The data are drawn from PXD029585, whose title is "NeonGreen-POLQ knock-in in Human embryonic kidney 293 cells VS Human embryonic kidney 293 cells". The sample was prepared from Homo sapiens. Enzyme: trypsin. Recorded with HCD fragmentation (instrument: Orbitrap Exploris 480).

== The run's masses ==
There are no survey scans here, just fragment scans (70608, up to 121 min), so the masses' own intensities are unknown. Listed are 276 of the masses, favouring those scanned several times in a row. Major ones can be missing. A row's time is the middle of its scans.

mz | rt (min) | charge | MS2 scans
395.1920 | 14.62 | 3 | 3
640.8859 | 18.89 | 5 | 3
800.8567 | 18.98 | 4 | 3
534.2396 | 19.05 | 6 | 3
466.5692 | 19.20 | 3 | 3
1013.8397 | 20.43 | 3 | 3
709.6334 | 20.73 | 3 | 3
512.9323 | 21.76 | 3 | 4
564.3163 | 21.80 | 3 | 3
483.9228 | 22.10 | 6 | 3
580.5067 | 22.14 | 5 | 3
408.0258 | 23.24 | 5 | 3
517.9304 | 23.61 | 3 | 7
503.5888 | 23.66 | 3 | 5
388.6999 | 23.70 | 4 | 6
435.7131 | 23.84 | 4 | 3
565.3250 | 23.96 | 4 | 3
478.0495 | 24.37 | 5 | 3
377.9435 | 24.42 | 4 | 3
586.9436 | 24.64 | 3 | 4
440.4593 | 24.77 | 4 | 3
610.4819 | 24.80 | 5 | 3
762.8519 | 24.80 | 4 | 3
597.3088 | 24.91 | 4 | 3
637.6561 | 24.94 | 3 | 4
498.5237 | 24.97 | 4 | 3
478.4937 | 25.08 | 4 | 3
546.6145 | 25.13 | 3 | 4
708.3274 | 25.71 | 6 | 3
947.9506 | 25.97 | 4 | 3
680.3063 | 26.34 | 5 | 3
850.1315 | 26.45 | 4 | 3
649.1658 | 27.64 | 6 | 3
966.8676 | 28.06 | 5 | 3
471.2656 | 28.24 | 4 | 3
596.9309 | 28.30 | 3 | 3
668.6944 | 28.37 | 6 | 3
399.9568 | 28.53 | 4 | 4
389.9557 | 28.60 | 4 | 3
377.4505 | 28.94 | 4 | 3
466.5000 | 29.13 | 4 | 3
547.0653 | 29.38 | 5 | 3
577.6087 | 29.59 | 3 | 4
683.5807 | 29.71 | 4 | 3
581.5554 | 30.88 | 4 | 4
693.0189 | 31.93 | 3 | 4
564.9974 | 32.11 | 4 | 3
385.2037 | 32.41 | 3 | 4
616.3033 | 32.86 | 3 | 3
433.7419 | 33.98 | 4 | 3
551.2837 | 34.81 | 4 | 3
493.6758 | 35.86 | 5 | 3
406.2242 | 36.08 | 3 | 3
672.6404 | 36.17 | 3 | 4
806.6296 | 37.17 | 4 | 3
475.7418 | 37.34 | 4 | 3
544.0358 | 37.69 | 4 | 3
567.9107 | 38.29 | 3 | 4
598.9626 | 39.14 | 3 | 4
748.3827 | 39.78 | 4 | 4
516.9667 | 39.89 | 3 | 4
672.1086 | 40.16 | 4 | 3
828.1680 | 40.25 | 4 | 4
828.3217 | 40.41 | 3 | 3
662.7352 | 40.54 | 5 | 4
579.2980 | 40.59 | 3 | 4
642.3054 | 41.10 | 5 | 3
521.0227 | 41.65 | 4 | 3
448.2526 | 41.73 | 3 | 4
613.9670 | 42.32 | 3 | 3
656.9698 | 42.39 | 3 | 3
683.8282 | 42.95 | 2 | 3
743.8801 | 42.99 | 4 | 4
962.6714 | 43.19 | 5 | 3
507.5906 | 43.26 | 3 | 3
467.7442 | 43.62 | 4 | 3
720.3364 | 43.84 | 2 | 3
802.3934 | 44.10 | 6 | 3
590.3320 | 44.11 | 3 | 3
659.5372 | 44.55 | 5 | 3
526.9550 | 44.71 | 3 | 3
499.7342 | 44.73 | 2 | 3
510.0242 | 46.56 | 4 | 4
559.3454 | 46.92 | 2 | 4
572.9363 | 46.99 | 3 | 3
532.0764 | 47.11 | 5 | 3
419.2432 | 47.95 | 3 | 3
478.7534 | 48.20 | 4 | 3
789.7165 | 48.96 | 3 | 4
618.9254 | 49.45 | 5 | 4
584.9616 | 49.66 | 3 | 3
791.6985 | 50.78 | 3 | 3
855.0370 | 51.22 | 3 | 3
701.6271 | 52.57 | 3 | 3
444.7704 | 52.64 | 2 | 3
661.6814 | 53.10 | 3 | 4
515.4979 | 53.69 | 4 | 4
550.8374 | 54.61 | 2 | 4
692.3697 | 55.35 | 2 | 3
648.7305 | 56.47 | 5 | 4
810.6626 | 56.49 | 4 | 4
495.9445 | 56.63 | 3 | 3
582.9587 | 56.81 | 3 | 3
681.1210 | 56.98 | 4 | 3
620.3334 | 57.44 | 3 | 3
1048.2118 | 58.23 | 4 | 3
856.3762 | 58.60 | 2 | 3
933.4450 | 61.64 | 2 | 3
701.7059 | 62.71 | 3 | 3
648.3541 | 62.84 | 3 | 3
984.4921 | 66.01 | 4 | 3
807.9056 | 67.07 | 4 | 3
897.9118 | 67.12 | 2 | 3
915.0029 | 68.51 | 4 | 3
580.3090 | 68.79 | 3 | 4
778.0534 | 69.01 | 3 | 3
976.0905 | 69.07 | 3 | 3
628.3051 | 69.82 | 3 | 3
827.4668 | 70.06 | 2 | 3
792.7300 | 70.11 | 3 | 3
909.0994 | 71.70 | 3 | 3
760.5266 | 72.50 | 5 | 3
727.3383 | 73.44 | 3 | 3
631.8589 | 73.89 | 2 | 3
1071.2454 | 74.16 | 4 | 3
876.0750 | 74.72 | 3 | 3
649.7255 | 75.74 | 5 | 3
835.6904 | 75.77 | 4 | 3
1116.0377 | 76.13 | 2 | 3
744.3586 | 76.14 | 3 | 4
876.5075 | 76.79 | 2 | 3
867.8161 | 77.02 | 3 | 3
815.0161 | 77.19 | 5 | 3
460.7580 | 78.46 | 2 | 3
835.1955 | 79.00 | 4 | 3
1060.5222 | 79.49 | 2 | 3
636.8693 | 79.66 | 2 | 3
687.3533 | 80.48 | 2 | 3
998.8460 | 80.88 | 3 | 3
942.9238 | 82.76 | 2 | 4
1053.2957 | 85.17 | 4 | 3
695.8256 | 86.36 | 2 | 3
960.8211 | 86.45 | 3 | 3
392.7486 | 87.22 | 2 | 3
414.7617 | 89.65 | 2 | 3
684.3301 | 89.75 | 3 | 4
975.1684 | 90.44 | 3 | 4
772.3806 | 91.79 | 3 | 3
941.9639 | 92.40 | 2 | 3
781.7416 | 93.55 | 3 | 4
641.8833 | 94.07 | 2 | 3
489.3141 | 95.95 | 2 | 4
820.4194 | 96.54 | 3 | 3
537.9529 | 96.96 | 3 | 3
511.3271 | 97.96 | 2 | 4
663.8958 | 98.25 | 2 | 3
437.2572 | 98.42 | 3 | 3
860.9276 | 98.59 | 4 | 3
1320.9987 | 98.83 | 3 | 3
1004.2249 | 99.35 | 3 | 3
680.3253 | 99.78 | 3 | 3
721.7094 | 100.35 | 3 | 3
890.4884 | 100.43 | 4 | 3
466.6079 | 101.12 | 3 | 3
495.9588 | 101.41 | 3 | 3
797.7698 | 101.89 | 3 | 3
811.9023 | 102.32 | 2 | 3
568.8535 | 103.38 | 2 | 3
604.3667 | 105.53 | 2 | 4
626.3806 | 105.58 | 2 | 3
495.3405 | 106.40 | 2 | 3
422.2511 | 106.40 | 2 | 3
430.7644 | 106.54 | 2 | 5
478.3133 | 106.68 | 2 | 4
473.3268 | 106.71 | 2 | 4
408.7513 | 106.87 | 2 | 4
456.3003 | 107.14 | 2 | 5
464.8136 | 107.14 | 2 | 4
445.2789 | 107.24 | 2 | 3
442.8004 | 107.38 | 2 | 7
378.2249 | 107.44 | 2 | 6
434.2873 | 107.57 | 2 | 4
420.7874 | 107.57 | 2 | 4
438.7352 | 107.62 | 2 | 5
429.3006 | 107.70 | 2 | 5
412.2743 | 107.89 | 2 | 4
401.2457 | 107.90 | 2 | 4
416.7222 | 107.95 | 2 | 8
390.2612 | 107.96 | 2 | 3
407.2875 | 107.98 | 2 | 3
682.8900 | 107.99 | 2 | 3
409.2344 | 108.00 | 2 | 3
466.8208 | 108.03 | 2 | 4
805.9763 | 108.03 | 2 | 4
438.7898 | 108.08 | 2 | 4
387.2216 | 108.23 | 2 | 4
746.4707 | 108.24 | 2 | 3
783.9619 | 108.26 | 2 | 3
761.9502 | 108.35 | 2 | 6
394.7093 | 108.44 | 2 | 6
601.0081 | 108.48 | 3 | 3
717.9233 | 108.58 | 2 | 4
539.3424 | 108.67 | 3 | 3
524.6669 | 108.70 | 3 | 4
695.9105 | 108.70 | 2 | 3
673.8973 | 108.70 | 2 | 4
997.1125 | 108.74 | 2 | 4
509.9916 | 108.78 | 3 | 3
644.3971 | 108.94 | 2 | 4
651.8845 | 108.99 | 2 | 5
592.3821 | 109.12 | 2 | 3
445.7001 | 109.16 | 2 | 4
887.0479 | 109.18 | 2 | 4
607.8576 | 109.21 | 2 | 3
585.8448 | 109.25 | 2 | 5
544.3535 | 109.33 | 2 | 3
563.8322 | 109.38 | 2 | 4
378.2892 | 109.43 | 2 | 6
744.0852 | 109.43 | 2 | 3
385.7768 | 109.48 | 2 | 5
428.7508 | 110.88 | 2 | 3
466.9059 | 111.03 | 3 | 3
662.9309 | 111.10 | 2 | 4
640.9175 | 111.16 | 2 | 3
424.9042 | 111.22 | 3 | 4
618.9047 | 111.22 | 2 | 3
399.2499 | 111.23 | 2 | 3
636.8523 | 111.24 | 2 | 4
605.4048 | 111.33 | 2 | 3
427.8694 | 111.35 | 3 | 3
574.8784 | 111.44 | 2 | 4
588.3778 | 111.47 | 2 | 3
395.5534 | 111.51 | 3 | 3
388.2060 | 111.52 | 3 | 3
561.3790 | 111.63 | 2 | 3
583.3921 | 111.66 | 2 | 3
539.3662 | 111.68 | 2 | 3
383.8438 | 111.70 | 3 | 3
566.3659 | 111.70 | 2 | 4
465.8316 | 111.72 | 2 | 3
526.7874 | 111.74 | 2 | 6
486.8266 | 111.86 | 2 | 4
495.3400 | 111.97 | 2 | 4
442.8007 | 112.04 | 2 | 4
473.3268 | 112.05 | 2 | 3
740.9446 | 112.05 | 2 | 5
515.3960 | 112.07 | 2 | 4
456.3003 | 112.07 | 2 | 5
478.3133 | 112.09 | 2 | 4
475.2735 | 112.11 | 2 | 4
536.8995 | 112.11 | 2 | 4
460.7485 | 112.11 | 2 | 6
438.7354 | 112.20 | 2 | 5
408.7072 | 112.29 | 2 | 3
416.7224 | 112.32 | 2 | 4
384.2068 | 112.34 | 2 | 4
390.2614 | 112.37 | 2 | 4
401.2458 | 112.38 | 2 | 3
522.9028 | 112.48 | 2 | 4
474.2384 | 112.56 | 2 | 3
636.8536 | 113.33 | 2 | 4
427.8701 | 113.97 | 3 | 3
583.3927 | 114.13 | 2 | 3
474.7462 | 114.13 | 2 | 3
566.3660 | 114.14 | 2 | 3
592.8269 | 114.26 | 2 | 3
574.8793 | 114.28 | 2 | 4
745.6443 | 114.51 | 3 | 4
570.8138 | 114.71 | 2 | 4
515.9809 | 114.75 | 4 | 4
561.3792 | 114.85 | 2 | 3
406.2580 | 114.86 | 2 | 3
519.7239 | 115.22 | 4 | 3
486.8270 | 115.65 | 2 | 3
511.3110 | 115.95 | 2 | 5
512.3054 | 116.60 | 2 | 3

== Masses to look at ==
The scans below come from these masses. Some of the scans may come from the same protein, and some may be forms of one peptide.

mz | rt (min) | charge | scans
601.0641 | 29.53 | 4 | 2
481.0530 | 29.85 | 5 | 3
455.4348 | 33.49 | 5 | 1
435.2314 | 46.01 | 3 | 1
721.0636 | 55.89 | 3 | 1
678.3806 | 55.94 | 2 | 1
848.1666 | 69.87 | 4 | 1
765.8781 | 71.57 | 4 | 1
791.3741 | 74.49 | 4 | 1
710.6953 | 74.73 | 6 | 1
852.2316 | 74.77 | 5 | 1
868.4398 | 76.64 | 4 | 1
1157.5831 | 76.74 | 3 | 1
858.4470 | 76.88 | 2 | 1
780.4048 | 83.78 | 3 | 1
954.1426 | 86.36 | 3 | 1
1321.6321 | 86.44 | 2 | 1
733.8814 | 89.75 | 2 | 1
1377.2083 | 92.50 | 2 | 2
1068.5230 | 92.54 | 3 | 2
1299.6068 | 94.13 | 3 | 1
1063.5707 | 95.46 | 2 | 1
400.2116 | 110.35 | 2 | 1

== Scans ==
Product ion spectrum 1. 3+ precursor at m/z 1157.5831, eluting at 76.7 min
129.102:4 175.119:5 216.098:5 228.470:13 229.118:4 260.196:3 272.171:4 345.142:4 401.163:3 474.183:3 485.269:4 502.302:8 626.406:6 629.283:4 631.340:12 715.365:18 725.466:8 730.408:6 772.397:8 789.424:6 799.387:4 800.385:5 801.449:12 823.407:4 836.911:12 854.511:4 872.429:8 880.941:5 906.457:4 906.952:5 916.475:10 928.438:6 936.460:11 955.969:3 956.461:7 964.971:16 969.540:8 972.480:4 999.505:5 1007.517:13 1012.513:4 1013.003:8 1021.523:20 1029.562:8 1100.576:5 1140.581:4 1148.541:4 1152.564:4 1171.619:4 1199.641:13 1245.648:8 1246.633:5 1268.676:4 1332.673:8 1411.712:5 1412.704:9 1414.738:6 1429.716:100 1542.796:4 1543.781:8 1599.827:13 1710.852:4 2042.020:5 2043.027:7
Peak annotations:
  260.196 y2 +LK
  502.302 y4 +NQ
  631.340 y5 +E
  730.408 y6 +V
  801.449 y7 +A
  916.475 y8 +D
  1029.562 y9 +L
  1245.648 y11 +SE
  1332.673 y12 +S
  1429.716 y13 +P
  715.365 y13++
  1542.796 y14 +L
  1599.827 y15 +G
  626.406 b5
  725.466 b6 +V
  854.511 b7 +E
  969.540 b8 +D
  485.269 b8++
  1100.576 b9 +M
  1199.641 b10 +V
  1414.738 b12 +SQ
  1543.781 b13 +E
  772.397 b13++
  836.911 b14++ +E
  872.429 b15++ +A
  936.460 b16++ +Q
  964.971 b17++ +G
  2042.020 b18 +L
  1021.523 b18++
  129.102 y1-H2O
  1012.513 y9-NH3
  1140.581 y10-H2O
  1411.712 y13-H2O
  1412.704 y13-NH3
  1710.852 y16-NH3
  1268.676 b11-H2O
  955.969 b17-H2O++
  956.461 b17-NH3++
  1013.003 b18-NH3++
  1148.541 b21-NH3++
  216.098 internal SQ
  229.118 internal EV
  345.142 internal SQE
  474.183 internal SQEE
  629.283 internal PSSELD
  2043.027 b18 M+1
Shortlist:
#1 KREVLVEDMVSQEEAQGLPSSELDAVENQLK (confidence 0.99)
Protein: Zinc finger protein 24 (ZNF24, P17028)

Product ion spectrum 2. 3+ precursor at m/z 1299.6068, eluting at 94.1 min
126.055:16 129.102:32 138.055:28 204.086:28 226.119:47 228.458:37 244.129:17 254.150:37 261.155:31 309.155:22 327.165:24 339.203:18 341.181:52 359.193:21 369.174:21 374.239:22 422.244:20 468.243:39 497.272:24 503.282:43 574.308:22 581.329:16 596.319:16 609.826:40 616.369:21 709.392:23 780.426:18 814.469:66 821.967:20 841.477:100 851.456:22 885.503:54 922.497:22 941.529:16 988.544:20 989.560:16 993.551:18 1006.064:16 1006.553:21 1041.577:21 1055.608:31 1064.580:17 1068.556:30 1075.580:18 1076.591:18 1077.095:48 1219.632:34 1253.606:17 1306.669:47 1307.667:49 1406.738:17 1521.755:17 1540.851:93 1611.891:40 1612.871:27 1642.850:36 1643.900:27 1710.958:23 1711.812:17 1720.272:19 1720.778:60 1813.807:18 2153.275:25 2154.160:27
Peak annotations:
  261.155 y2 +NK
  374.239 y3 +I
  503.282 y4 +E
  616.369 y5 +I
  841.477 y7 +PQ
  988.544 y8 +F
  1075.580 y9 +S
  1219.632 y11 +GS
  1306.669 y12 +S
  359.193 b4
  129.102 y1-H2O
  244.129 y2-NH3
  254.150 b3-H2O
  341.181 b4-H2O
  497.272 b6-H2O
  339.203 internal PQI
  468.243 internal PQIE
  581.329 internal PQIEI
  1076.591 y9 M+1
  1307.667 y12 M+1
Shortlist:
#1 GTISVGVDATDLFDRYDEEYEDVSGSSFPQIEINK as its M+1 isotope (confidence 0.40)
Protein: DnaJ homolog subfamily C member 11 (DNAJC11, Q9NVH1), if the peptide is right

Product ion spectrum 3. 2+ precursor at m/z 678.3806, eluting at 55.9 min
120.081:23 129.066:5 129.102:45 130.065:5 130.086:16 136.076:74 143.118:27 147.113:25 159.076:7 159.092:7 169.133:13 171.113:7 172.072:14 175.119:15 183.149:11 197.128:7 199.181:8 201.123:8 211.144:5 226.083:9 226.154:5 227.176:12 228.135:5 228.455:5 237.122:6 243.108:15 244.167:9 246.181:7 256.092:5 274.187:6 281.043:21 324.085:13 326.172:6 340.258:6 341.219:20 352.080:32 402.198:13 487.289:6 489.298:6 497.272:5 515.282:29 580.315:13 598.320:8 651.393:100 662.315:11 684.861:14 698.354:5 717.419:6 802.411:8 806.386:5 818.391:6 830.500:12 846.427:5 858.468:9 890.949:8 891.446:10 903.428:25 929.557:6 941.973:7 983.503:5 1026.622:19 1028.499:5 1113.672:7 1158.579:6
Peak annotations:
  147.113 y1 +K
  489.298 y4 +QLT
  717.419 y6 +EV
  830.500 y7 +L
  929.557 y8 +V
  1026.622 y9 +P
  1113.672 y10 +S
  172.072 b2 +NG
  243.108 b3 +A
  129.102 y1-H2O
  130.086 y1-NH3
  226.083 b3-NH3
Shortlist:
#1 NGASPVLEVQLTK (confidence 0.99)
Protein: Endonuclease 8-like 3 (NEIL3, Q8TAT5)

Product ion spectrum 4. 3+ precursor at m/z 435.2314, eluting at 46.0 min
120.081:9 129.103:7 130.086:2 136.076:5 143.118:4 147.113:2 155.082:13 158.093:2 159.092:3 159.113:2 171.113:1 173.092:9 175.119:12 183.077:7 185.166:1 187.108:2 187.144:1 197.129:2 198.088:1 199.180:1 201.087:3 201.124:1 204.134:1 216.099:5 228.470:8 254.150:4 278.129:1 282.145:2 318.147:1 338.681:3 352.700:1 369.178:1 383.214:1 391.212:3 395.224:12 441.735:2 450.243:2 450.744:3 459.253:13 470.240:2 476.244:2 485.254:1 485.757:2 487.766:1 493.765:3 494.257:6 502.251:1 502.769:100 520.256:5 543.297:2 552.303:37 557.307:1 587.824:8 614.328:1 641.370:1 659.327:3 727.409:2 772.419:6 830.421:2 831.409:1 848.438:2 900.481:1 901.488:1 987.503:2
Peak annotations:
  175.119 y1 +R
  278.129 y2 +C
  391.212 y3 +L
  520.256 y4 +E
  338.681 y5++ +R
  395.224 y6++ +L
  459.253 y7++ +Q
  502.769 y8++ +S
  552.303 y9++ +V
  587.824 y10++ +A
  201.087 b2 +EA
  158.093 y1-NH3
  502.251 y4-H2O
  659.327 y5-NH3
  772.419 y6-NH3
  900.481 y7-NH3
  450.744 y7-NH3++
  987.503 y8-NH3
  493.765 y8-H2O++
  494.257 y8-NH3++
  543.297 y9-H2O++
  183.077 b2-H2O
  282.145 b3-H2O
  369.178 b4-H2O
  173.092 a2
  143.118 internal AV-CO
  159.113 internal VS-CO
  171.113 internal AV
  187.108 internal VS
  198.088 internal SQ-H2O
  216.099 internal SQ
  901.488 y7-NH3 M+1
Shortlist:
#1 EAVSQLRELCR (confidence 0.99)
Protein: Zinc finger protein 24 (ZNF24, P17028)

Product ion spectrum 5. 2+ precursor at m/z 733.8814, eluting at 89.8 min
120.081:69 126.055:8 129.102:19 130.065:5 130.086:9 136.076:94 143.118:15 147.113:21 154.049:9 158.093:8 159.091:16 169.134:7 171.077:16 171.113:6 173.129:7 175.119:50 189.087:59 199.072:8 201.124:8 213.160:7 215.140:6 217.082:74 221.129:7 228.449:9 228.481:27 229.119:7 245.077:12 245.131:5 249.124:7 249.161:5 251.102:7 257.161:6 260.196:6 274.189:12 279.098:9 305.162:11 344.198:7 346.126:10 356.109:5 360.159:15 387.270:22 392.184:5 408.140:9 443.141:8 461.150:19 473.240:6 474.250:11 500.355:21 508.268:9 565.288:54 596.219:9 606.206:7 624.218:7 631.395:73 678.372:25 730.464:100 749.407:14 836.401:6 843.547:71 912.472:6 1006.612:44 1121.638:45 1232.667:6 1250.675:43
Peak annotations:
  175.119 y1 +R
  274.189 y2 +V
  387.270 y3 +I
  500.355 y4 +I
  631.395 y5 +M
  730.464 y6 +V
  843.547 y7 +L
  1006.612 y8 +Y
  1121.638 y9 +D
  1250.675 y10 +E
  217.082 b2 +SE
  346.126 b3 +E
  461.150 b4 +D
  624.218 b5 +Y
  158.093 y1-NH3
  257.161 y2-NH3
  1232.667 y10-H2O
  199.072 b2-H2O
  443.141 b4-H2O
  606.206 b5-H2O
  189.087 a2
  596.219 a5
  213.160 internal LV
  245.077 internal ED
  245.131 internal MI
  251.102 internal DY-CO
  279.098 internal DY
  344.198 internal LVM
  392.184 internal DYL
  408.140 internal EDY
  136.076 immonium Y
Shortlist:
#1 SEEDYLVMIIVR (confidence 0.99)
Protein: RNA-binding protein 15 (RBM15, Q96T37)

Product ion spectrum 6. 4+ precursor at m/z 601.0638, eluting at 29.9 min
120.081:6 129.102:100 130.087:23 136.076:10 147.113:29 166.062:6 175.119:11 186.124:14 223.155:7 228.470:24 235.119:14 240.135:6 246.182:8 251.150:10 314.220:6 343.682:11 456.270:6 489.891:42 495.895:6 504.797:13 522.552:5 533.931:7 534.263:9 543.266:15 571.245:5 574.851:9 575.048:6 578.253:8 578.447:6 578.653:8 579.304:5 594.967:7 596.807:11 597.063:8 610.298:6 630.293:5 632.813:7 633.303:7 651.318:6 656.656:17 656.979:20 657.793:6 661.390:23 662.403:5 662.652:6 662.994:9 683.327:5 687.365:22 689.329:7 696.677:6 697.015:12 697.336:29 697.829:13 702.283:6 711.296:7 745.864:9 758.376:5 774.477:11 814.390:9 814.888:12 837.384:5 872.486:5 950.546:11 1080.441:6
Peak annotations:
  147.113 y1 +K
  246.182 y2 +V
  661.390 y7
  774.477 y8 +I
  456.270 y9++ +H
  504.797 y10++ +P
  696.677 y19+++
  186.124 b2 +KG
  314.220 b3 +K
  632.813 b11++
  697.336 b12++ +E
  745.864 b13++ +P
  814.390 b14++ +H
  543.266 b14+++
  662.652 b18+++
  129.102 y1-H2O
  130.087 y1-NH3
  596.807 parent-NH3++++
  597.063 parent-NH3++++ M+1
  697.015 y19+++ M+1
  814.888 b14++ M+1
Shortlist:
#1 KGKPHGSRWDDEPHISASVAVK (confidence 0.99)
Protein: Zinc finger protein 638 (ZNF638, Q14966)

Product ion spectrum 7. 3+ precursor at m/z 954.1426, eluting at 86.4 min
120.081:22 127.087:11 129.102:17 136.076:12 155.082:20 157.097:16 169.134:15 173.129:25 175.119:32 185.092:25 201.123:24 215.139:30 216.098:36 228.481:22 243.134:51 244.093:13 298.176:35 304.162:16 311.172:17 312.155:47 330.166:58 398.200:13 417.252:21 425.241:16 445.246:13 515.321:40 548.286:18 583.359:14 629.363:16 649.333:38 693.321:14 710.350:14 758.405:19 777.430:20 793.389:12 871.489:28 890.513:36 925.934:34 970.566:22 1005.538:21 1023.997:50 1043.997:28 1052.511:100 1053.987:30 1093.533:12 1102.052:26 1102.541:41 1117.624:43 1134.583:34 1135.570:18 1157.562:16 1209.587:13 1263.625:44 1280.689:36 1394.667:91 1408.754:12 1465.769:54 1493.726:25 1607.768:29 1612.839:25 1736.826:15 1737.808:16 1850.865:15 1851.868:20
Peak annotations:
  175.119 y1 +R
  304.162 y2 +E
  548.286 y4 +MI
  649.333 y5 +T
  777.430 y6 +K
  890.513 y7 +L
  1005.538 y8 +D
  1134.583 y9 +E
  1263.625 y10 +E
  1394.667 y11 +M
  1493.726 y12 +V
  1607.768 y13 +N
  1736.826 y14 +E
  1850.865 y15 +N
  925.934 y15++
  1023.997 y17++ +PV
  1052.511 y18++ +G
  1102.052 y19++ +V
  1209.587 y21++ +SQ
  243.134 b2 +LE
  330.166 b3 +S
  1043.997 y18-NH3++
  1093.533 y19-NH3++
  1157.562 y20-NH3++
  312.155 b3-H2O
  425.241 b4-H2O
  215.139 a2
  127.087 internal GP-CO
  129.102 internal VG-CO
  155.082 internal GP
  157.097 internal VG
  173.129 internal SL-CO
  201.123 internal SL
  216.098 internal SQ
  244.093 internal NE
  311.172 internal PVN
  1851.868 y15 M+1
Shortlist:
#1 LESLSQVGPVNENVMEEDLKTMIER (confidence 0.99)
Protein: Zinc finger protein 638 (ZNF638, Q14966)

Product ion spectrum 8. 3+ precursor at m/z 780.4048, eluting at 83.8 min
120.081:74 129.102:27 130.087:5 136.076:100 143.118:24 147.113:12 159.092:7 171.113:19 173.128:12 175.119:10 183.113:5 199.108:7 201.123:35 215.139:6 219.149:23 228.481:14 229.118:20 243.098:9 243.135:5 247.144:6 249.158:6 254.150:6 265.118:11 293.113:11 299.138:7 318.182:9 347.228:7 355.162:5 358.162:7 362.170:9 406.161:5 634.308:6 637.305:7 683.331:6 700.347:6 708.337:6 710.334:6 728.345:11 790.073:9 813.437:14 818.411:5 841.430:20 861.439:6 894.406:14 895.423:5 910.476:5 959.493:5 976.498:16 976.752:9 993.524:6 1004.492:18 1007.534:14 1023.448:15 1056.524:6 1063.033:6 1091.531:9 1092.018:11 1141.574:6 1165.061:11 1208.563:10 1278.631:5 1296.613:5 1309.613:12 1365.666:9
Peak annotations:
  175.119 y1 +R
  1365.666 b13
  683.331 b13++
  895.423 b18-H2O++
Shortlist:
#1 NGVELPESTHSTLLANGSLMIR (confidence 0.60)
Protein: Immunoglobulin superfamily DCC subclass member 3 (IGDCC3, Q8IVU1), if the peptide is right
Apparently also in the isolation window: GRWPGSSLYYEVEILSHDSTSQLYTVK/4 at m/z 779.64, with y1 147.113, y3 347.228, b7 728.345, b8 841.430, b9 1004.492, y10 1141.574, y11 1278.631

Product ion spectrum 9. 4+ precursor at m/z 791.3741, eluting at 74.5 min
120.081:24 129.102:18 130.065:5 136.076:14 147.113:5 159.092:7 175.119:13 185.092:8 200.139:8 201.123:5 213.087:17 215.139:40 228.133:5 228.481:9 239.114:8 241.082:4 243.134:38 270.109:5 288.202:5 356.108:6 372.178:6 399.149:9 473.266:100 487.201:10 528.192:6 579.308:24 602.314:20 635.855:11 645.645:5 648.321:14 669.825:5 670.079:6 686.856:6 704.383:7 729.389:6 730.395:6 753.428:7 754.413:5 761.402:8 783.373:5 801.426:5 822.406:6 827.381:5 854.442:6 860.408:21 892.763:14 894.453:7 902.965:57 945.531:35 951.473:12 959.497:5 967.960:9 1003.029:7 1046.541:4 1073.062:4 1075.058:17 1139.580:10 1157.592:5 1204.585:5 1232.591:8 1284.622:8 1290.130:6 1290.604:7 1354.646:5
Peak annotations:
  175.119 y1 +R
  945.531 y7
  473.266 y7++
  1157.592 y9 +PD
  579.308 y9++
  635.855 y10++ +L
  704.383 y11++ +H
  761.402 y12++ +N
  854.442 y13++ +W
  902.965 y14++ +P
  602.314 y14+++
  959.497 y15++ +I
  1003.029 y16++ +S
  1046.541 y17++ +S
  1075.058 y18++ +G
  1139.580 y19++ +E
  1232.591 y21++ +GE
  1290.130 y22++ +D
  860.408 y22+++
  892.763 y23+++ +P
  243.134 b2 +LE
  372.178 b3 +E
  487.201 b4 +D
  894.453 y14-NH3++
  215.139 a2
  185.092 internal DP-CO
  201.123 internal SI
  213.087 internal DP
  270.109 internal PDG
  399.149 internal PDGE
  528.192 internal PDGEE
  120.081 immonium F
  159.092 immonium W
Shortlist:
#1 LEEDPDGEEGSSIPWNHLPDPEIFRQR (confidence 0.99)
Protein: Zinc finger protein 24 (ZNF24, P17028)

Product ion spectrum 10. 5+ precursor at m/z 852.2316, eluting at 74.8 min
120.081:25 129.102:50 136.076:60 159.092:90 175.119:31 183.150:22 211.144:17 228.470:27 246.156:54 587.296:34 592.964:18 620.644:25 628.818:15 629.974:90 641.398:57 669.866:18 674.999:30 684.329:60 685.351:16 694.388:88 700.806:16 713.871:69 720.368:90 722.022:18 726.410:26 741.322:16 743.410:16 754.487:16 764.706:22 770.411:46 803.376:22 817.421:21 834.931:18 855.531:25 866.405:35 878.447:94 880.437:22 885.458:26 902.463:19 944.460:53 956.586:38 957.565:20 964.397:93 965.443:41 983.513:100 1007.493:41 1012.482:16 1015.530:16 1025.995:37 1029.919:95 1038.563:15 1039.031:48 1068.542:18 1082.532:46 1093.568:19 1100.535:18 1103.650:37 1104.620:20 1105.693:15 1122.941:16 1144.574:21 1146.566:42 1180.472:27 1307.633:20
Peak annotations:
  175.119 y1 +R
  587.296 y5
  803.376 y7 +TD
  902.463 y8 +V
  1015.530 y9 +L
  1144.574 y10 +E
  1307.633 y11 +Y
  878.447 y15++
  983.513 y17++ +PL
  817.421 b7
  880.437 b14++
  944.460 b15++ +Q
  629.974 b15+++
  1025.995 b16++ +Y
  684.329 b16+++
  1082.532 b17++ +L
  722.022 b17+++
  1146.566 b18++ +Q
  764.706 b18+++
  1039.031 y18-NH3++
  120.081 immonium F
  136.076 immonium Y
Shortlist:
#1 LRVDFADTEHRYQQQYLQPLPLTHYELVTDAFGHR (confidence 0.90)
Protein: RNA-binding protein 15 (RBM15, Q96T37)
Apparently also in the isolation window: KQEIEKPVAVSELFTTLPIVQGK/3 at m/z 852.15, with y6 641.398, y7 754.487, y8 855.531, y10 1103.650

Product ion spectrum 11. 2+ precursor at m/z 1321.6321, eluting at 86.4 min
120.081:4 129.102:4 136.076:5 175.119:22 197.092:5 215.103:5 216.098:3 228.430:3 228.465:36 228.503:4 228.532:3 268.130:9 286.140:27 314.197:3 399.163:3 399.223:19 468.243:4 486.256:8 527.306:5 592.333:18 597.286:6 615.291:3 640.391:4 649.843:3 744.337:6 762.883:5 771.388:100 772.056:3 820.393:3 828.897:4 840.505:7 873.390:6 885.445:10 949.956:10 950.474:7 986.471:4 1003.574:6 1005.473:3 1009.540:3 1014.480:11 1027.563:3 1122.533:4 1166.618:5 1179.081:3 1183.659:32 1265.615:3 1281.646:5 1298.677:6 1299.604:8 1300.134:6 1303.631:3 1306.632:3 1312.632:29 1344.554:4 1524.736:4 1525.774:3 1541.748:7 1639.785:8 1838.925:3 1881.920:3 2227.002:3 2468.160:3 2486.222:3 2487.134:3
Peak annotations:
  175.119 y1 +R
  1183.659 y9
  1298.677 y10 +D
  1541.748 y12 +NE
  771.388 y12++
  828.897 y13++ +D
  885.445 y14++ +L
  949.956 y15++ +E
  1014.480 y16++ +E
  1122.533 y18++ +SE
  1179.081 y19++ +L
  215.103 b2 +(ac)-AT
  286.140 b3 +A
  399.223 b4 +L
  486.256 b5 +S
  615.291 b6 +E
  744.337 b7 +E
  873.390 b8 +E
  986.471 b9 +L
  1344.554 b12 +DNE
  2468.160 b21
  314.197 y2-NH3
  527.306 y4-NH3
  640.391 y5-NH3
  840.505 y7-NH3
  1003.574 y8-NH3
  1166.618 y9-NH3
  1281.646 y10-NH3
  1524.736 y12-NH3
  762.883 y12-NH3++
  1639.785 y13-NH3
  820.393 y13-NH3++
  1881.920 y15-NH3
  1005.473 y16-H2O++
  2227.002 y18-NH3
  197.092 b2-H2O
  268.130 b3-H2O
  468.243 b5-H2O
  597.286 b6-H2O
  1312.632 parent-H2O++
  136.076 immonium Y
Shortlist:
#1 (ac)-ATALSEEELDNEDYYSLLNVRR (confidence 0.99)
Protein: DnaJ homolog subfamily C member 11 (DNAJC11, Q9NVH1)

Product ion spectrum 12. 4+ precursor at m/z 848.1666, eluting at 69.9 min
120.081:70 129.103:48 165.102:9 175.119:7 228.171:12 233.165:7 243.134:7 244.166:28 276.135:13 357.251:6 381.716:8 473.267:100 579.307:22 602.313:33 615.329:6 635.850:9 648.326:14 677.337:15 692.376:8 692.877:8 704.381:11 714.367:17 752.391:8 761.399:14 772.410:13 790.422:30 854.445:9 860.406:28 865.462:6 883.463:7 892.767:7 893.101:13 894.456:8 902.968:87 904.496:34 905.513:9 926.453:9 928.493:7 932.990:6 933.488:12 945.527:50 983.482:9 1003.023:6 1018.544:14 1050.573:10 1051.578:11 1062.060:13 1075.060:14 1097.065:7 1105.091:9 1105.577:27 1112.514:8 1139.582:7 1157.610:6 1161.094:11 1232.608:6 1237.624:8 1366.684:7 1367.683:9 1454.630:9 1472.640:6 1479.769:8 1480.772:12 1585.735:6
Relative to scan 9, this peptide measures about 227.17 Da heavier. Shared peaks include scan 9's y14++, y14+++, y16++, y18++, y19++, y21++, y22+++ and y23+++. Moved by the same mass: scan 9's b4 to 714.367 (b6 here).
Peak annotations:
  175.119 y1 +R
  945.527 y7
  473.267 y7++
  1157.610 y9 +PD
  579.307 y9++
  635.850 y10++ +L
  704.381 y11++ +H
  761.399 y12++ +N
  854.445 y13++ +W
  902.968 y14++ +P
  602.313 y14+++
  1003.023 y16++ +SI
  1075.060 y18++ +GS
  1139.582 y19++ +E
  1232.608 y21++ +GE
  860.406 y22+++ +D
  892.767 y23+++ +P
  228.171 b2 +VK
  714.367 b6
  926.453 b8 +PD
  983.482 b9 +G
  1112.514 b10 +E
  1472.640 b14
  1585.735 b15 +I
  928.493 y7-NH3
  752.391 y12-H2O++
  894.456 y14-NH3++
  1454.630 b14-H2O
  243.134 internal LE
  648.326 internal PWNHL
  120.081 immonium F
  893.101 y23+++ M+1
Shortlist:
#1 VKLEEDPDGEEGSSIPWNHLPDPEIFRQR (confidence 0.98)
Protein: Zinc finger protein 24 (ZNF24, P17028)

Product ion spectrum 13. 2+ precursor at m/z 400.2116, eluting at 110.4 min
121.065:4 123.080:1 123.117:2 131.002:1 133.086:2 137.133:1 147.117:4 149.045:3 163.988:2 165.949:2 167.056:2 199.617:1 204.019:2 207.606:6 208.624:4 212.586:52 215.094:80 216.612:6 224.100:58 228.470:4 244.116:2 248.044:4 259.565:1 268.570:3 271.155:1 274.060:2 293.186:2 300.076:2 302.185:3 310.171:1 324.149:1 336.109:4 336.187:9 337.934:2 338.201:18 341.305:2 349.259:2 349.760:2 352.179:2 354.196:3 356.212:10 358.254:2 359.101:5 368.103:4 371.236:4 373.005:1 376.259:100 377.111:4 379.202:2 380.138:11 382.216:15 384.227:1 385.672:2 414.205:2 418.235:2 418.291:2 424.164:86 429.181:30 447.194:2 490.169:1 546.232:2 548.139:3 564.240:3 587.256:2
Peak annotations: -
Shortlist: no reliable match

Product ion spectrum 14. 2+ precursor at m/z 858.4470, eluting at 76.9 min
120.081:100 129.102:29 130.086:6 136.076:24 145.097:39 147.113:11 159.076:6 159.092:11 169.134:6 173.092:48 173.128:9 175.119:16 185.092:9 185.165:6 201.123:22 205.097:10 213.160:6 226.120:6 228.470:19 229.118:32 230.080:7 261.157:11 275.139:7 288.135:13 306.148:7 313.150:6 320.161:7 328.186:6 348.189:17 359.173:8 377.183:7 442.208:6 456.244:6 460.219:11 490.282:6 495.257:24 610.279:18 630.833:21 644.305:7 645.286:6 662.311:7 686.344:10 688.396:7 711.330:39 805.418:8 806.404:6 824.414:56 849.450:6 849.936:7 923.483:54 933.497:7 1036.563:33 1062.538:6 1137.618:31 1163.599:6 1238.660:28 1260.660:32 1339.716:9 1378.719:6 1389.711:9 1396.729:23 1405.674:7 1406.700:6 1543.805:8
Peak annotations:
  147.113 y1 +K
  261.157 y2 +N
  348.189 y3 +S
  495.257 y4 +F
  610.279 y5 +D
  711.330 y6 +T
  824.414 y7 +L
  923.483 y8 +V
  1036.563 y9 +L
  1137.618 y10 +T
  1238.660 y11 +T
  1339.716 y12 +T
  1396.729 y13 +G
  1543.805 y14 +F
  173.092 b2 +TA
  320.161 b3 +F
  377.183 b4 +G
  129.102 y1-H2O
  130.086 y1-NH3
  806.404 y7-H2O
  1378.719 y13-H2O
  359.173 b4-H2O
  460.219 b5-H2O
  662.311 b7-H2O
  145.097 a2
  849.450 parent-H2O++
  849.936 parent-NH3++
  159.076 internal GT
  185.165 internal LV-CO
  205.097 internal FG
  213.160 internal LV
  288.135 internal FGT-H2O
  306.148 internal FGT
  120.081 immonium F
Shortlist:
#1 TAFGTTTLVLTDFSNK (confidence 0.99)
Protein: Endonuclease 8-like 3 (NEIL3, Q8TAT5)

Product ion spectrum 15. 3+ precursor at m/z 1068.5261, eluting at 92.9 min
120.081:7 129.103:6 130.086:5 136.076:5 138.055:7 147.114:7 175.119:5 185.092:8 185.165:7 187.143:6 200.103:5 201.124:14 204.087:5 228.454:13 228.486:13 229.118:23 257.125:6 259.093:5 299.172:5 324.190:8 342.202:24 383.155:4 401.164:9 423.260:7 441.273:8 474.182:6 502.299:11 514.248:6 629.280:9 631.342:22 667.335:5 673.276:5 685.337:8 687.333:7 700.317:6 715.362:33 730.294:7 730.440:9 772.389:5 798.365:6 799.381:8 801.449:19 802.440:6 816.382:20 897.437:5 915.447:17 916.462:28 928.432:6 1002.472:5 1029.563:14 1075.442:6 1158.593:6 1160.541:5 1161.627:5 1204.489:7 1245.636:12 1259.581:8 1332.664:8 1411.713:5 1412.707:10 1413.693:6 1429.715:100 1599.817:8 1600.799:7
Peak annotations:
  147.114 y1 +K
  502.299 y4 +NQL
  631.342 y5 +E
  801.449 y7 +AV
  916.462 y8 +D
  1029.563 y9 +L
  1158.593 y10 +E
  1245.636 y11 +S
  1332.664 y12 +S
  1429.715 y13 +P
  715.362 y13++
  1599.817 y15 +GL
  1259.581 y23++
  229.118 b2 +EV
  342.202 b3 +L
  441.273 b4 +V
  685.337 b6 +ED
  129.103 y1-H2O
  130.086 y1-NH3
  1411.713 y13-H2O
  1412.707 y13-NH3
  324.190 b3-H2O
  423.260 b4-H2O
  667.335 b6-H2O
  201.124 a2
  185.092 internal PS
  200.103 internal AQ
  257.125 internal AQG
  259.093 internal EE
  299.172 internal QGL
  401.164 internal PSSE
  474.182 internal SQEE
  514.248 internal PSSEL
  629.280 internal PSSELD
Shortlist:
#1 EVLVEDM(ox)VSQEEAQGLPSSELDAVENQLK as its M+1 isotope (confidence 0.85)
Protein: Zinc finger protein 24 (ZNF24, P17028)

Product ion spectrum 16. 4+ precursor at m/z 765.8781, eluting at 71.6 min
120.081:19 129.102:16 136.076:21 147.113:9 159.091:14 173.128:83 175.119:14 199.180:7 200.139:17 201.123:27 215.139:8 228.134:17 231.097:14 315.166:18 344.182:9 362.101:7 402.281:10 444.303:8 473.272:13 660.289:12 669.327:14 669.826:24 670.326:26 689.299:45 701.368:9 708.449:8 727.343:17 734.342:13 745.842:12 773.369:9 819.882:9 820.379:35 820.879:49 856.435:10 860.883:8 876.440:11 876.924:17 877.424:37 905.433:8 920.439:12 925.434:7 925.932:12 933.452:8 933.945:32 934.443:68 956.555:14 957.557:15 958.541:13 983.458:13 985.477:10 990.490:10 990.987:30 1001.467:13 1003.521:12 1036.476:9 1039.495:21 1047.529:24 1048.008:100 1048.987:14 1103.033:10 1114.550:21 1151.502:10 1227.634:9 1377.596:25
Peak annotations:
  147.113 y1 +K
  402.281 y3 +VR
  876.440 y7
  1036.476 y9 +GC
  1151.502 y10 +D
  1377.596 y12 +PE
  689.299 y12++
  745.842 y13++ +L
  860.883 y15++ +TE
  1001.467 b9
  1114.550 b10 +L
  1227.634 b11 +L
  129.102 y1-H2O
  315.166 y5-NH3++
  983.458 b9-H2O
  136.076 immonium Y
Shortlist:
#1 EQSLHYGSVLLITELPEDGCTEEDVRK (confidence 0.90)
Protein: Zinc finger protein 638 (ZNF638, Q14966)

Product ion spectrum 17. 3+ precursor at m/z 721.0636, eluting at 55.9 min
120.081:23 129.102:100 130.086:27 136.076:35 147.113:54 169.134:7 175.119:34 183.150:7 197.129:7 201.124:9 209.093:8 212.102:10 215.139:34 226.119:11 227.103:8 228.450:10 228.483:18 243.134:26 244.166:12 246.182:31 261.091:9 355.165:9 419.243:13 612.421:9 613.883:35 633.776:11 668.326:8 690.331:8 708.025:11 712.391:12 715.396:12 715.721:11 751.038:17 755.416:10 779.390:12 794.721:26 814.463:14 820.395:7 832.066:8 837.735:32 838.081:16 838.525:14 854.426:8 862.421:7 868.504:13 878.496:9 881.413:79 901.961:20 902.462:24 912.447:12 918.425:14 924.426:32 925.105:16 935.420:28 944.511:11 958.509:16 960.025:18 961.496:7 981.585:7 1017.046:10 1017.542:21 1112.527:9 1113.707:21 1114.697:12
Peak annotations:
  147.113 y1 +K
  246.182 y2 +V
  613.883 y11++
  814.463 y15++
  878.496 y16++ +Q
  960.025 y17++ +Y
  1017.046 y18++ +N
  820.395 b7
  935.420 b8 +D
  901.961 b16++
  958.509 b17++ +I
  129.102 y1-H2O
  130.086 y1-NH3
  226.119 b2-NH3
  120.081 immonium F
  136.076 immonium Y
  902.462 b16++ M+1
  1017.542 y18++ M+1
Shortlist:
#1 KNYQSQADIPIRSPFGIVK (confidence 0.98)
Protein: Zinc finger protein 638 (ZNF638, Q14966)

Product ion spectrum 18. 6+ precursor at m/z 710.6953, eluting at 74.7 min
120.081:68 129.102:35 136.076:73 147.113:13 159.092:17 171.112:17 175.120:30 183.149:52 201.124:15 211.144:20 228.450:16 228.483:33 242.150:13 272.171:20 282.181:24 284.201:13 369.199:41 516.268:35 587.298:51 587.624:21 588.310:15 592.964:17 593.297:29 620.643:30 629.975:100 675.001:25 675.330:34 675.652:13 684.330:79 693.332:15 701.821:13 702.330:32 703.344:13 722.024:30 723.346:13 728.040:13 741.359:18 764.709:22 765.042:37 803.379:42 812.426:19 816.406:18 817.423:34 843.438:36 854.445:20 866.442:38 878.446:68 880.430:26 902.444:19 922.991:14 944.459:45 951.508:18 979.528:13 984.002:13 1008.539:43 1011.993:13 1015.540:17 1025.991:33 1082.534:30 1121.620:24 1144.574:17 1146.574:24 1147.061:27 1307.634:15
Peak annotations:
  175.120 y1 +R
  369.199 y3 +GH
  516.268 y4 +F
  702.330 y6 +DA
  803.379 y7 +T
  902.444 y8 +V
  1015.540 y9 +L
  1144.574 y10 +E
  1307.634 y11 +Y
  878.446 y15++
  817.423 b7
  816.406 b13++
  880.430 b14++ +Q
  944.459 b15++ +Q
  629.975 b15+++
  1025.991 b16++ +Y
  684.330 b16+++
  1082.534 b17++ +L
  722.024 b17+++
  764.709 b18+++ +Q
  183.149 internal PL-CO
  201.124 internal VT
  211.144 internal PL
  242.150 internal LQ
  741.359 internal PLTHYE
  120.081 immonium F
  136.076 immonium Y
  765.042 b18+++ M+1
Shortlist:
#1 LRVDFADTEHRYQQQYLQPLPLTHYELVTDAFGHR as its M+2 isotope (confidence 0.98)
Protein: RNA-binding protein 15 (RBM15, Q96T37)

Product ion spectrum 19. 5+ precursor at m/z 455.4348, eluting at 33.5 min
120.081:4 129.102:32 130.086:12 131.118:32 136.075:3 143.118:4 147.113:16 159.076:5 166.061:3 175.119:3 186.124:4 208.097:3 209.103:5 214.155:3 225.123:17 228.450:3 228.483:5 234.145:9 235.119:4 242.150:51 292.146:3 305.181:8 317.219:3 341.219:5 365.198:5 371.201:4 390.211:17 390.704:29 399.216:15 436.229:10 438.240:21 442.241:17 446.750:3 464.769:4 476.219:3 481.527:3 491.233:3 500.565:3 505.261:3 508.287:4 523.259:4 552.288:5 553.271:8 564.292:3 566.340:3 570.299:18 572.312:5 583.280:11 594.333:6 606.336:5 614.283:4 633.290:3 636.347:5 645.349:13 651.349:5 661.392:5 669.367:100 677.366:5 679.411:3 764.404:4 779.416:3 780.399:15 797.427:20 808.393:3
Against scan 6, the neutral mass is about 128.09 Da lighter. Recurring here: scan 6's y1 and y7. Shifted by that mass, divided by the ion's charge: that scan's b12++ to 633.290 (b11++ here), b14+++ to 500.565 (b13+++ here).
Peak annotations:
  147.113 y1 +K
  317.219 y3 +AV
  661.392 y7
  186.124 b2 +GK
  564.292 b6
  633.290 b11++
  500.565 b13+++ +PH
  129.102 y1-H2O
  130.086 y1-NH3
Shortlist:
#1 GKPHGSRWDDEPHISASVAVK (confidence 0.90)
Protein: Zinc finger protein 638 (ZNF638, Q14966)

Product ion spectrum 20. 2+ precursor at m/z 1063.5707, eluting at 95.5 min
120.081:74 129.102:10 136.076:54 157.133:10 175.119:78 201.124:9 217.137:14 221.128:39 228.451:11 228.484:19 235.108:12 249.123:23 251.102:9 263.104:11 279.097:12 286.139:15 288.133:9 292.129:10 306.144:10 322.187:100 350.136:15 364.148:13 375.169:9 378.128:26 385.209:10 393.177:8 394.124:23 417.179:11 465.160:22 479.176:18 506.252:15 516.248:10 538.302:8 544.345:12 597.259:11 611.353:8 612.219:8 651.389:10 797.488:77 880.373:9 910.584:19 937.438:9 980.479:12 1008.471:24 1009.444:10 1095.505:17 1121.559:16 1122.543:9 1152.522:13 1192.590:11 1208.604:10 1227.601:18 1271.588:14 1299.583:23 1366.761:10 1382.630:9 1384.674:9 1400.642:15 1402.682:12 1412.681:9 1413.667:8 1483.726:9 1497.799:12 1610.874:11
Peak annotations:
  544.345 y5
  797.488 y8 +PGV
  1366.761 y13
  1497.799 y14 +M
  1610.874 y15 +L
  417.179 b4
  516.248 b5 +V
  1483.726 b14
  129.102 y1-H2O
  217.137 a2
Shortlist:
#1 MLGDVLMDQNVLPGVGNIIK (confidence 0.90)
Protein: Endonuclease 8-like 3 (NEIL3, Q8TAT5)

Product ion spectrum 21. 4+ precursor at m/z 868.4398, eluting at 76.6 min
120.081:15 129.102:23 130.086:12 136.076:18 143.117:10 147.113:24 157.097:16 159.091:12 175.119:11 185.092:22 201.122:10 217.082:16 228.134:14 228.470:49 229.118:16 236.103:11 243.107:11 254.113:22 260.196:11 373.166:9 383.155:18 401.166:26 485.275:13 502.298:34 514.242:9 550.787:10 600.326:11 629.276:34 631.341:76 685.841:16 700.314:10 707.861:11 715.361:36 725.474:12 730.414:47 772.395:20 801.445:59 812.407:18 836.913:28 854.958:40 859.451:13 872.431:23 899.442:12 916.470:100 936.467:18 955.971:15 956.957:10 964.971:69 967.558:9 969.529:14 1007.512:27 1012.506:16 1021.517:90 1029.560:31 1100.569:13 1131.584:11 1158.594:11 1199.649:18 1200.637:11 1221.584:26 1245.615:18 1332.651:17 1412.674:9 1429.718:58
Same neutral mass as scan 1, in a different charge state and at about the same time. Recurring here: that scan's y5, y6, y7, y8, y9, y12, y13 and y13++.
Peak annotations:
  147.113 y1 +K
  260.196 y2 +L
  502.298 y4 +NQ
  631.341 y5 +E
  730.414 y6 +V
  801.445 y7 +A
  916.470 y8 +D
  1029.560 y9 +L
  1158.594 y10 +E
  1245.615 y11 +S
  1332.651 y12 +S
  1429.718 y13 +P
  715.361 y13++
  725.474 b6
  969.529 b8 +ED
  485.275 b8++
  1100.569 b9 +M
  550.787 b9++
  1199.649 b10 +V
  600.326 b10++
  707.861 b12++ +SQ
  772.395 b13++ +E
  836.913 b14++ +E
  872.431 b15++ +A
  936.467 b16++ +Q
  964.971 b17++ +G
  1021.517 b18++ +L
  1221.584 b22++
  129.102 y1-H2O
  130.086 y1-NH3
  899.442 y8-NH3
  1412.674 y13-NH3
  955.971 b17-H2O++
  1012.506 b18-H2O++
  157.097 internal PS-CO
  185.092 internal PS
  201.122 internal EV-CO
  217.082 internal SE
  229.118 internal EV
  243.107 internal NQ
  401.166 internal PSSE
  629.276 internal PSSELD
Shortlist:
#1 KREVLVEDMVSQEEAQGLPSSELDAVENQLK (confidence 0.99)
Protein: Zinc finger protein 24 (ZNF24, P17028)

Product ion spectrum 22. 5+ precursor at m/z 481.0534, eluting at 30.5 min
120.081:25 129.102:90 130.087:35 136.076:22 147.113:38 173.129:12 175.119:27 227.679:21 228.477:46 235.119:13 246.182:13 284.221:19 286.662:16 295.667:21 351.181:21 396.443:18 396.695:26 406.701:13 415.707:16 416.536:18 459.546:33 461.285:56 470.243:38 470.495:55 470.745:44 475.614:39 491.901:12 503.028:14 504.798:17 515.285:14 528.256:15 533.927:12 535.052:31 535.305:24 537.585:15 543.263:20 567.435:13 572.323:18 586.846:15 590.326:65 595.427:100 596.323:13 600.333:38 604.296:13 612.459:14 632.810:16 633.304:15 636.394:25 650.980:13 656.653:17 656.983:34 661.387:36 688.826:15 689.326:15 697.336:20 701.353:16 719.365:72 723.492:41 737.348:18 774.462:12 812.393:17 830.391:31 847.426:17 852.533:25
Same neutral mass as scan 6, in a different charge state. Shared peaks include that scan's b11++, b12++, b14+++, y1, y2, y7, y8 and y10++.
Peak annotations:
  147.113 y1 +K
  246.182 y2 +V
  661.387 y7
  774.462 y8 +I
  504.798 y10++ +PH
  632.810 b11++
  697.336 b12++ +E
  543.263 b14+++ +PH
  719.365 b20+++
  129.102 y1-H2O
  130.087 y1-NH3
  688.826 b12-NH3++
  737.348 b13-NH3++
  689.326 b12-NH3++ M+1
Shortlist:
#1 KGKPHGSRWDDEPHISASVAVK (confidence 0.90)
Protein: Zinc finger protein 638 (ZNF638, Q14966)
Apparently also in the isolation window: LRVLLQEEGTRK/3 at m/z 481.29, with y4 461.285, y5 590.326, b5 595.427, b6 723.492, y7 847.426, b7 852.533

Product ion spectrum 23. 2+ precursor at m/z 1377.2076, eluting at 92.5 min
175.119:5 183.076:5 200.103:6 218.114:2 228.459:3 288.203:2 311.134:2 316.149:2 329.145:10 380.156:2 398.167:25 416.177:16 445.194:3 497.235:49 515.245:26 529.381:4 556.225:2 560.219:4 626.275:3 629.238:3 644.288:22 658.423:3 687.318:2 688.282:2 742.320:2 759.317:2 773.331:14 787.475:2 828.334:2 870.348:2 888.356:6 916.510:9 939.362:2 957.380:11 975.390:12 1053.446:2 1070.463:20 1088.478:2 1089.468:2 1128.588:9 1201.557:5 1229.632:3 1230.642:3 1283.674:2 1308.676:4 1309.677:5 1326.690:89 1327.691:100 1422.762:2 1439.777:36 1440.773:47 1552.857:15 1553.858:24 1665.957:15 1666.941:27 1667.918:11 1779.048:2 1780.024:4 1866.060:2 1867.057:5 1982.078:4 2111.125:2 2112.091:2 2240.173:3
Peak annotations:
  175.119 y1 +R
  288.203 y2 +L
  529.381 y4 +KI
  658.423 y5 +E
  916.510 y7 +EE
  1128.588 y9 +PD
  1229.632 y10 +T
  1326.690 y11 +P
  1439.777 y12 +I
  1552.857 y13 +I
  1866.060 y16 +SIL
  329.145 b3 +(ac)-SAQ
  416.177 b4 +S
  515.245 b5 +V
  644.288 b6 +E
  773.331 b7 +E
  888.356 b8 +D
  975.390 b9 +S
  1088.478 b10 +I
  1201.557 b11 +L
  1308.676 y11-H2O
  183.076 b2-H2O
  311.134 b3-H2O
  398.167 b4-H2O
  497.235 b5-H2O
  626.275 b6-H2O
  870.348 b8-H2O
  957.380 b9-H2O
  1070.463 b10-H2O
  200.103 internal AQ
  316.149 internal SVE
  445.194 internal SVEE
  1230.642 y10 M+1
  1309.677 y11-H2O M+1
  1327.691 y11 M+1
  1440.773 y12 M+1
  1553.858 y13 M+1
Shortlist:
#1 (ac)-SAQSVEEDSILIIPTPDEEEKILR (confidence 0.99)
Protein: Zinc finger protein 24 (ZNF24, P17028)

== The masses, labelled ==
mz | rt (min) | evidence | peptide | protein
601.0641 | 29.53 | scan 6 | KGKPHGSRWDDEPHISASVAVK | ZNF638
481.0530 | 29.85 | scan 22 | KGKPHGSRWDDEPHISASVAVK | ZNF638
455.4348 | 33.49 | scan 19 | GKPHGSRWDDEPHISASVAVK | ZNF638
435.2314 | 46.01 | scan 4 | EAVSQLRELCR | ZNF24
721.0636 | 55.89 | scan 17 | KNYQSQADIPIRSPFGIVK | ZNF638
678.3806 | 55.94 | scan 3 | NGASPVLEVQLTK | NEIL3
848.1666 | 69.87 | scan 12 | VKLEEDPDGEEGSSIPWNHLPDPEIFRQR | ZNF24
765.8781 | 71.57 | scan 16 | EQSLHYGSVLLITELPEDGCTEEDVRK | ZNF638
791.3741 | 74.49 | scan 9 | LEEDPDGEEGSSIPWNHLPDPEIFRQR | ZNF24
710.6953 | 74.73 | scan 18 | LRVDFADTEHRYQQQYLQPLPLTHYELVTDAFGHR as its M+2 isotope | RBM15
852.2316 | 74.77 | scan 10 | LRVDFADTEHRYQQQYLQPLPLTHYELVTDAFGHR | RBM15
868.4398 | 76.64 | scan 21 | KREVLVEDMVSQEEAQGLPSSELDAVENQLK | ZNF24
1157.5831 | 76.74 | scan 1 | KREVLVEDMVSQEEAQGLPSSELDAVENQLK | ZNF24
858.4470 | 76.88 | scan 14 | TAFGTTTLVLTDFSNK | NEIL3
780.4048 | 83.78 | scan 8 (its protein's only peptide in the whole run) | NGVELPESTHSTLLANGSLMIR (uncertain) | IGDCC3, if the peptide is right (rests on one peptide)
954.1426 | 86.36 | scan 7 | LESLSQVGPVNENVMEEDLKTMIER | ZNF638
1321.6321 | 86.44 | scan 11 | (ac)-ATALSEEELDNEDYYSLLNVRR | DNAJC11
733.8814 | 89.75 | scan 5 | SEEDYLVMIIVR | RBM15
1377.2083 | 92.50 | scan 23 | (ac)-SAQSVEEDSILIIPTPDEEEKILR | ZNF24
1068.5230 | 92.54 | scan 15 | EVLVEDM(ox)VSQEEAQGLPSSELDAVENQLK as its M+1 isotope | ZNF24
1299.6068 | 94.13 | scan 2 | GTISVGVDATDLFDRYDEEYEDVSGSSFPQIEINK as its M+1 isotope (only a guess) | DNAJC11, if the peptide is right
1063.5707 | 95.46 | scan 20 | MLGDVLMDQNVLPGVGNIIK | NEIL3
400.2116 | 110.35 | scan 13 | unknown | -

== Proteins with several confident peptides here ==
- Scans 1, 4, 9, 12, 15, 21 and 23: 6 peptides of Zinc finger protein 24 (ZNF24, P17028). These scans cover residues 2-54, 68-78 and 147-177 of its 368 residues.
- Scans 3, 14 and 20: 3 peptides of Endonuclease 8-like 3 (NEIL3, Q8TAT5). These scans cover residues 113-125, 176-195 and 383-398 of its 605 residues.
- Scans 5, 10 and 18: 2 peptides of RNA-binding protein 15 (RBM15, Q96T37). These scans cover residues 522-556 and 943-954 of its 977 residues.
- Scans 6, 7, 16, 17, 19 and 22: 5 peptides of Zinc finger protein 638 (ZNF638, Q14966). These scans cover residues 96-117, 371-389, 669-695 and 1821-1845 of its 1978 residues.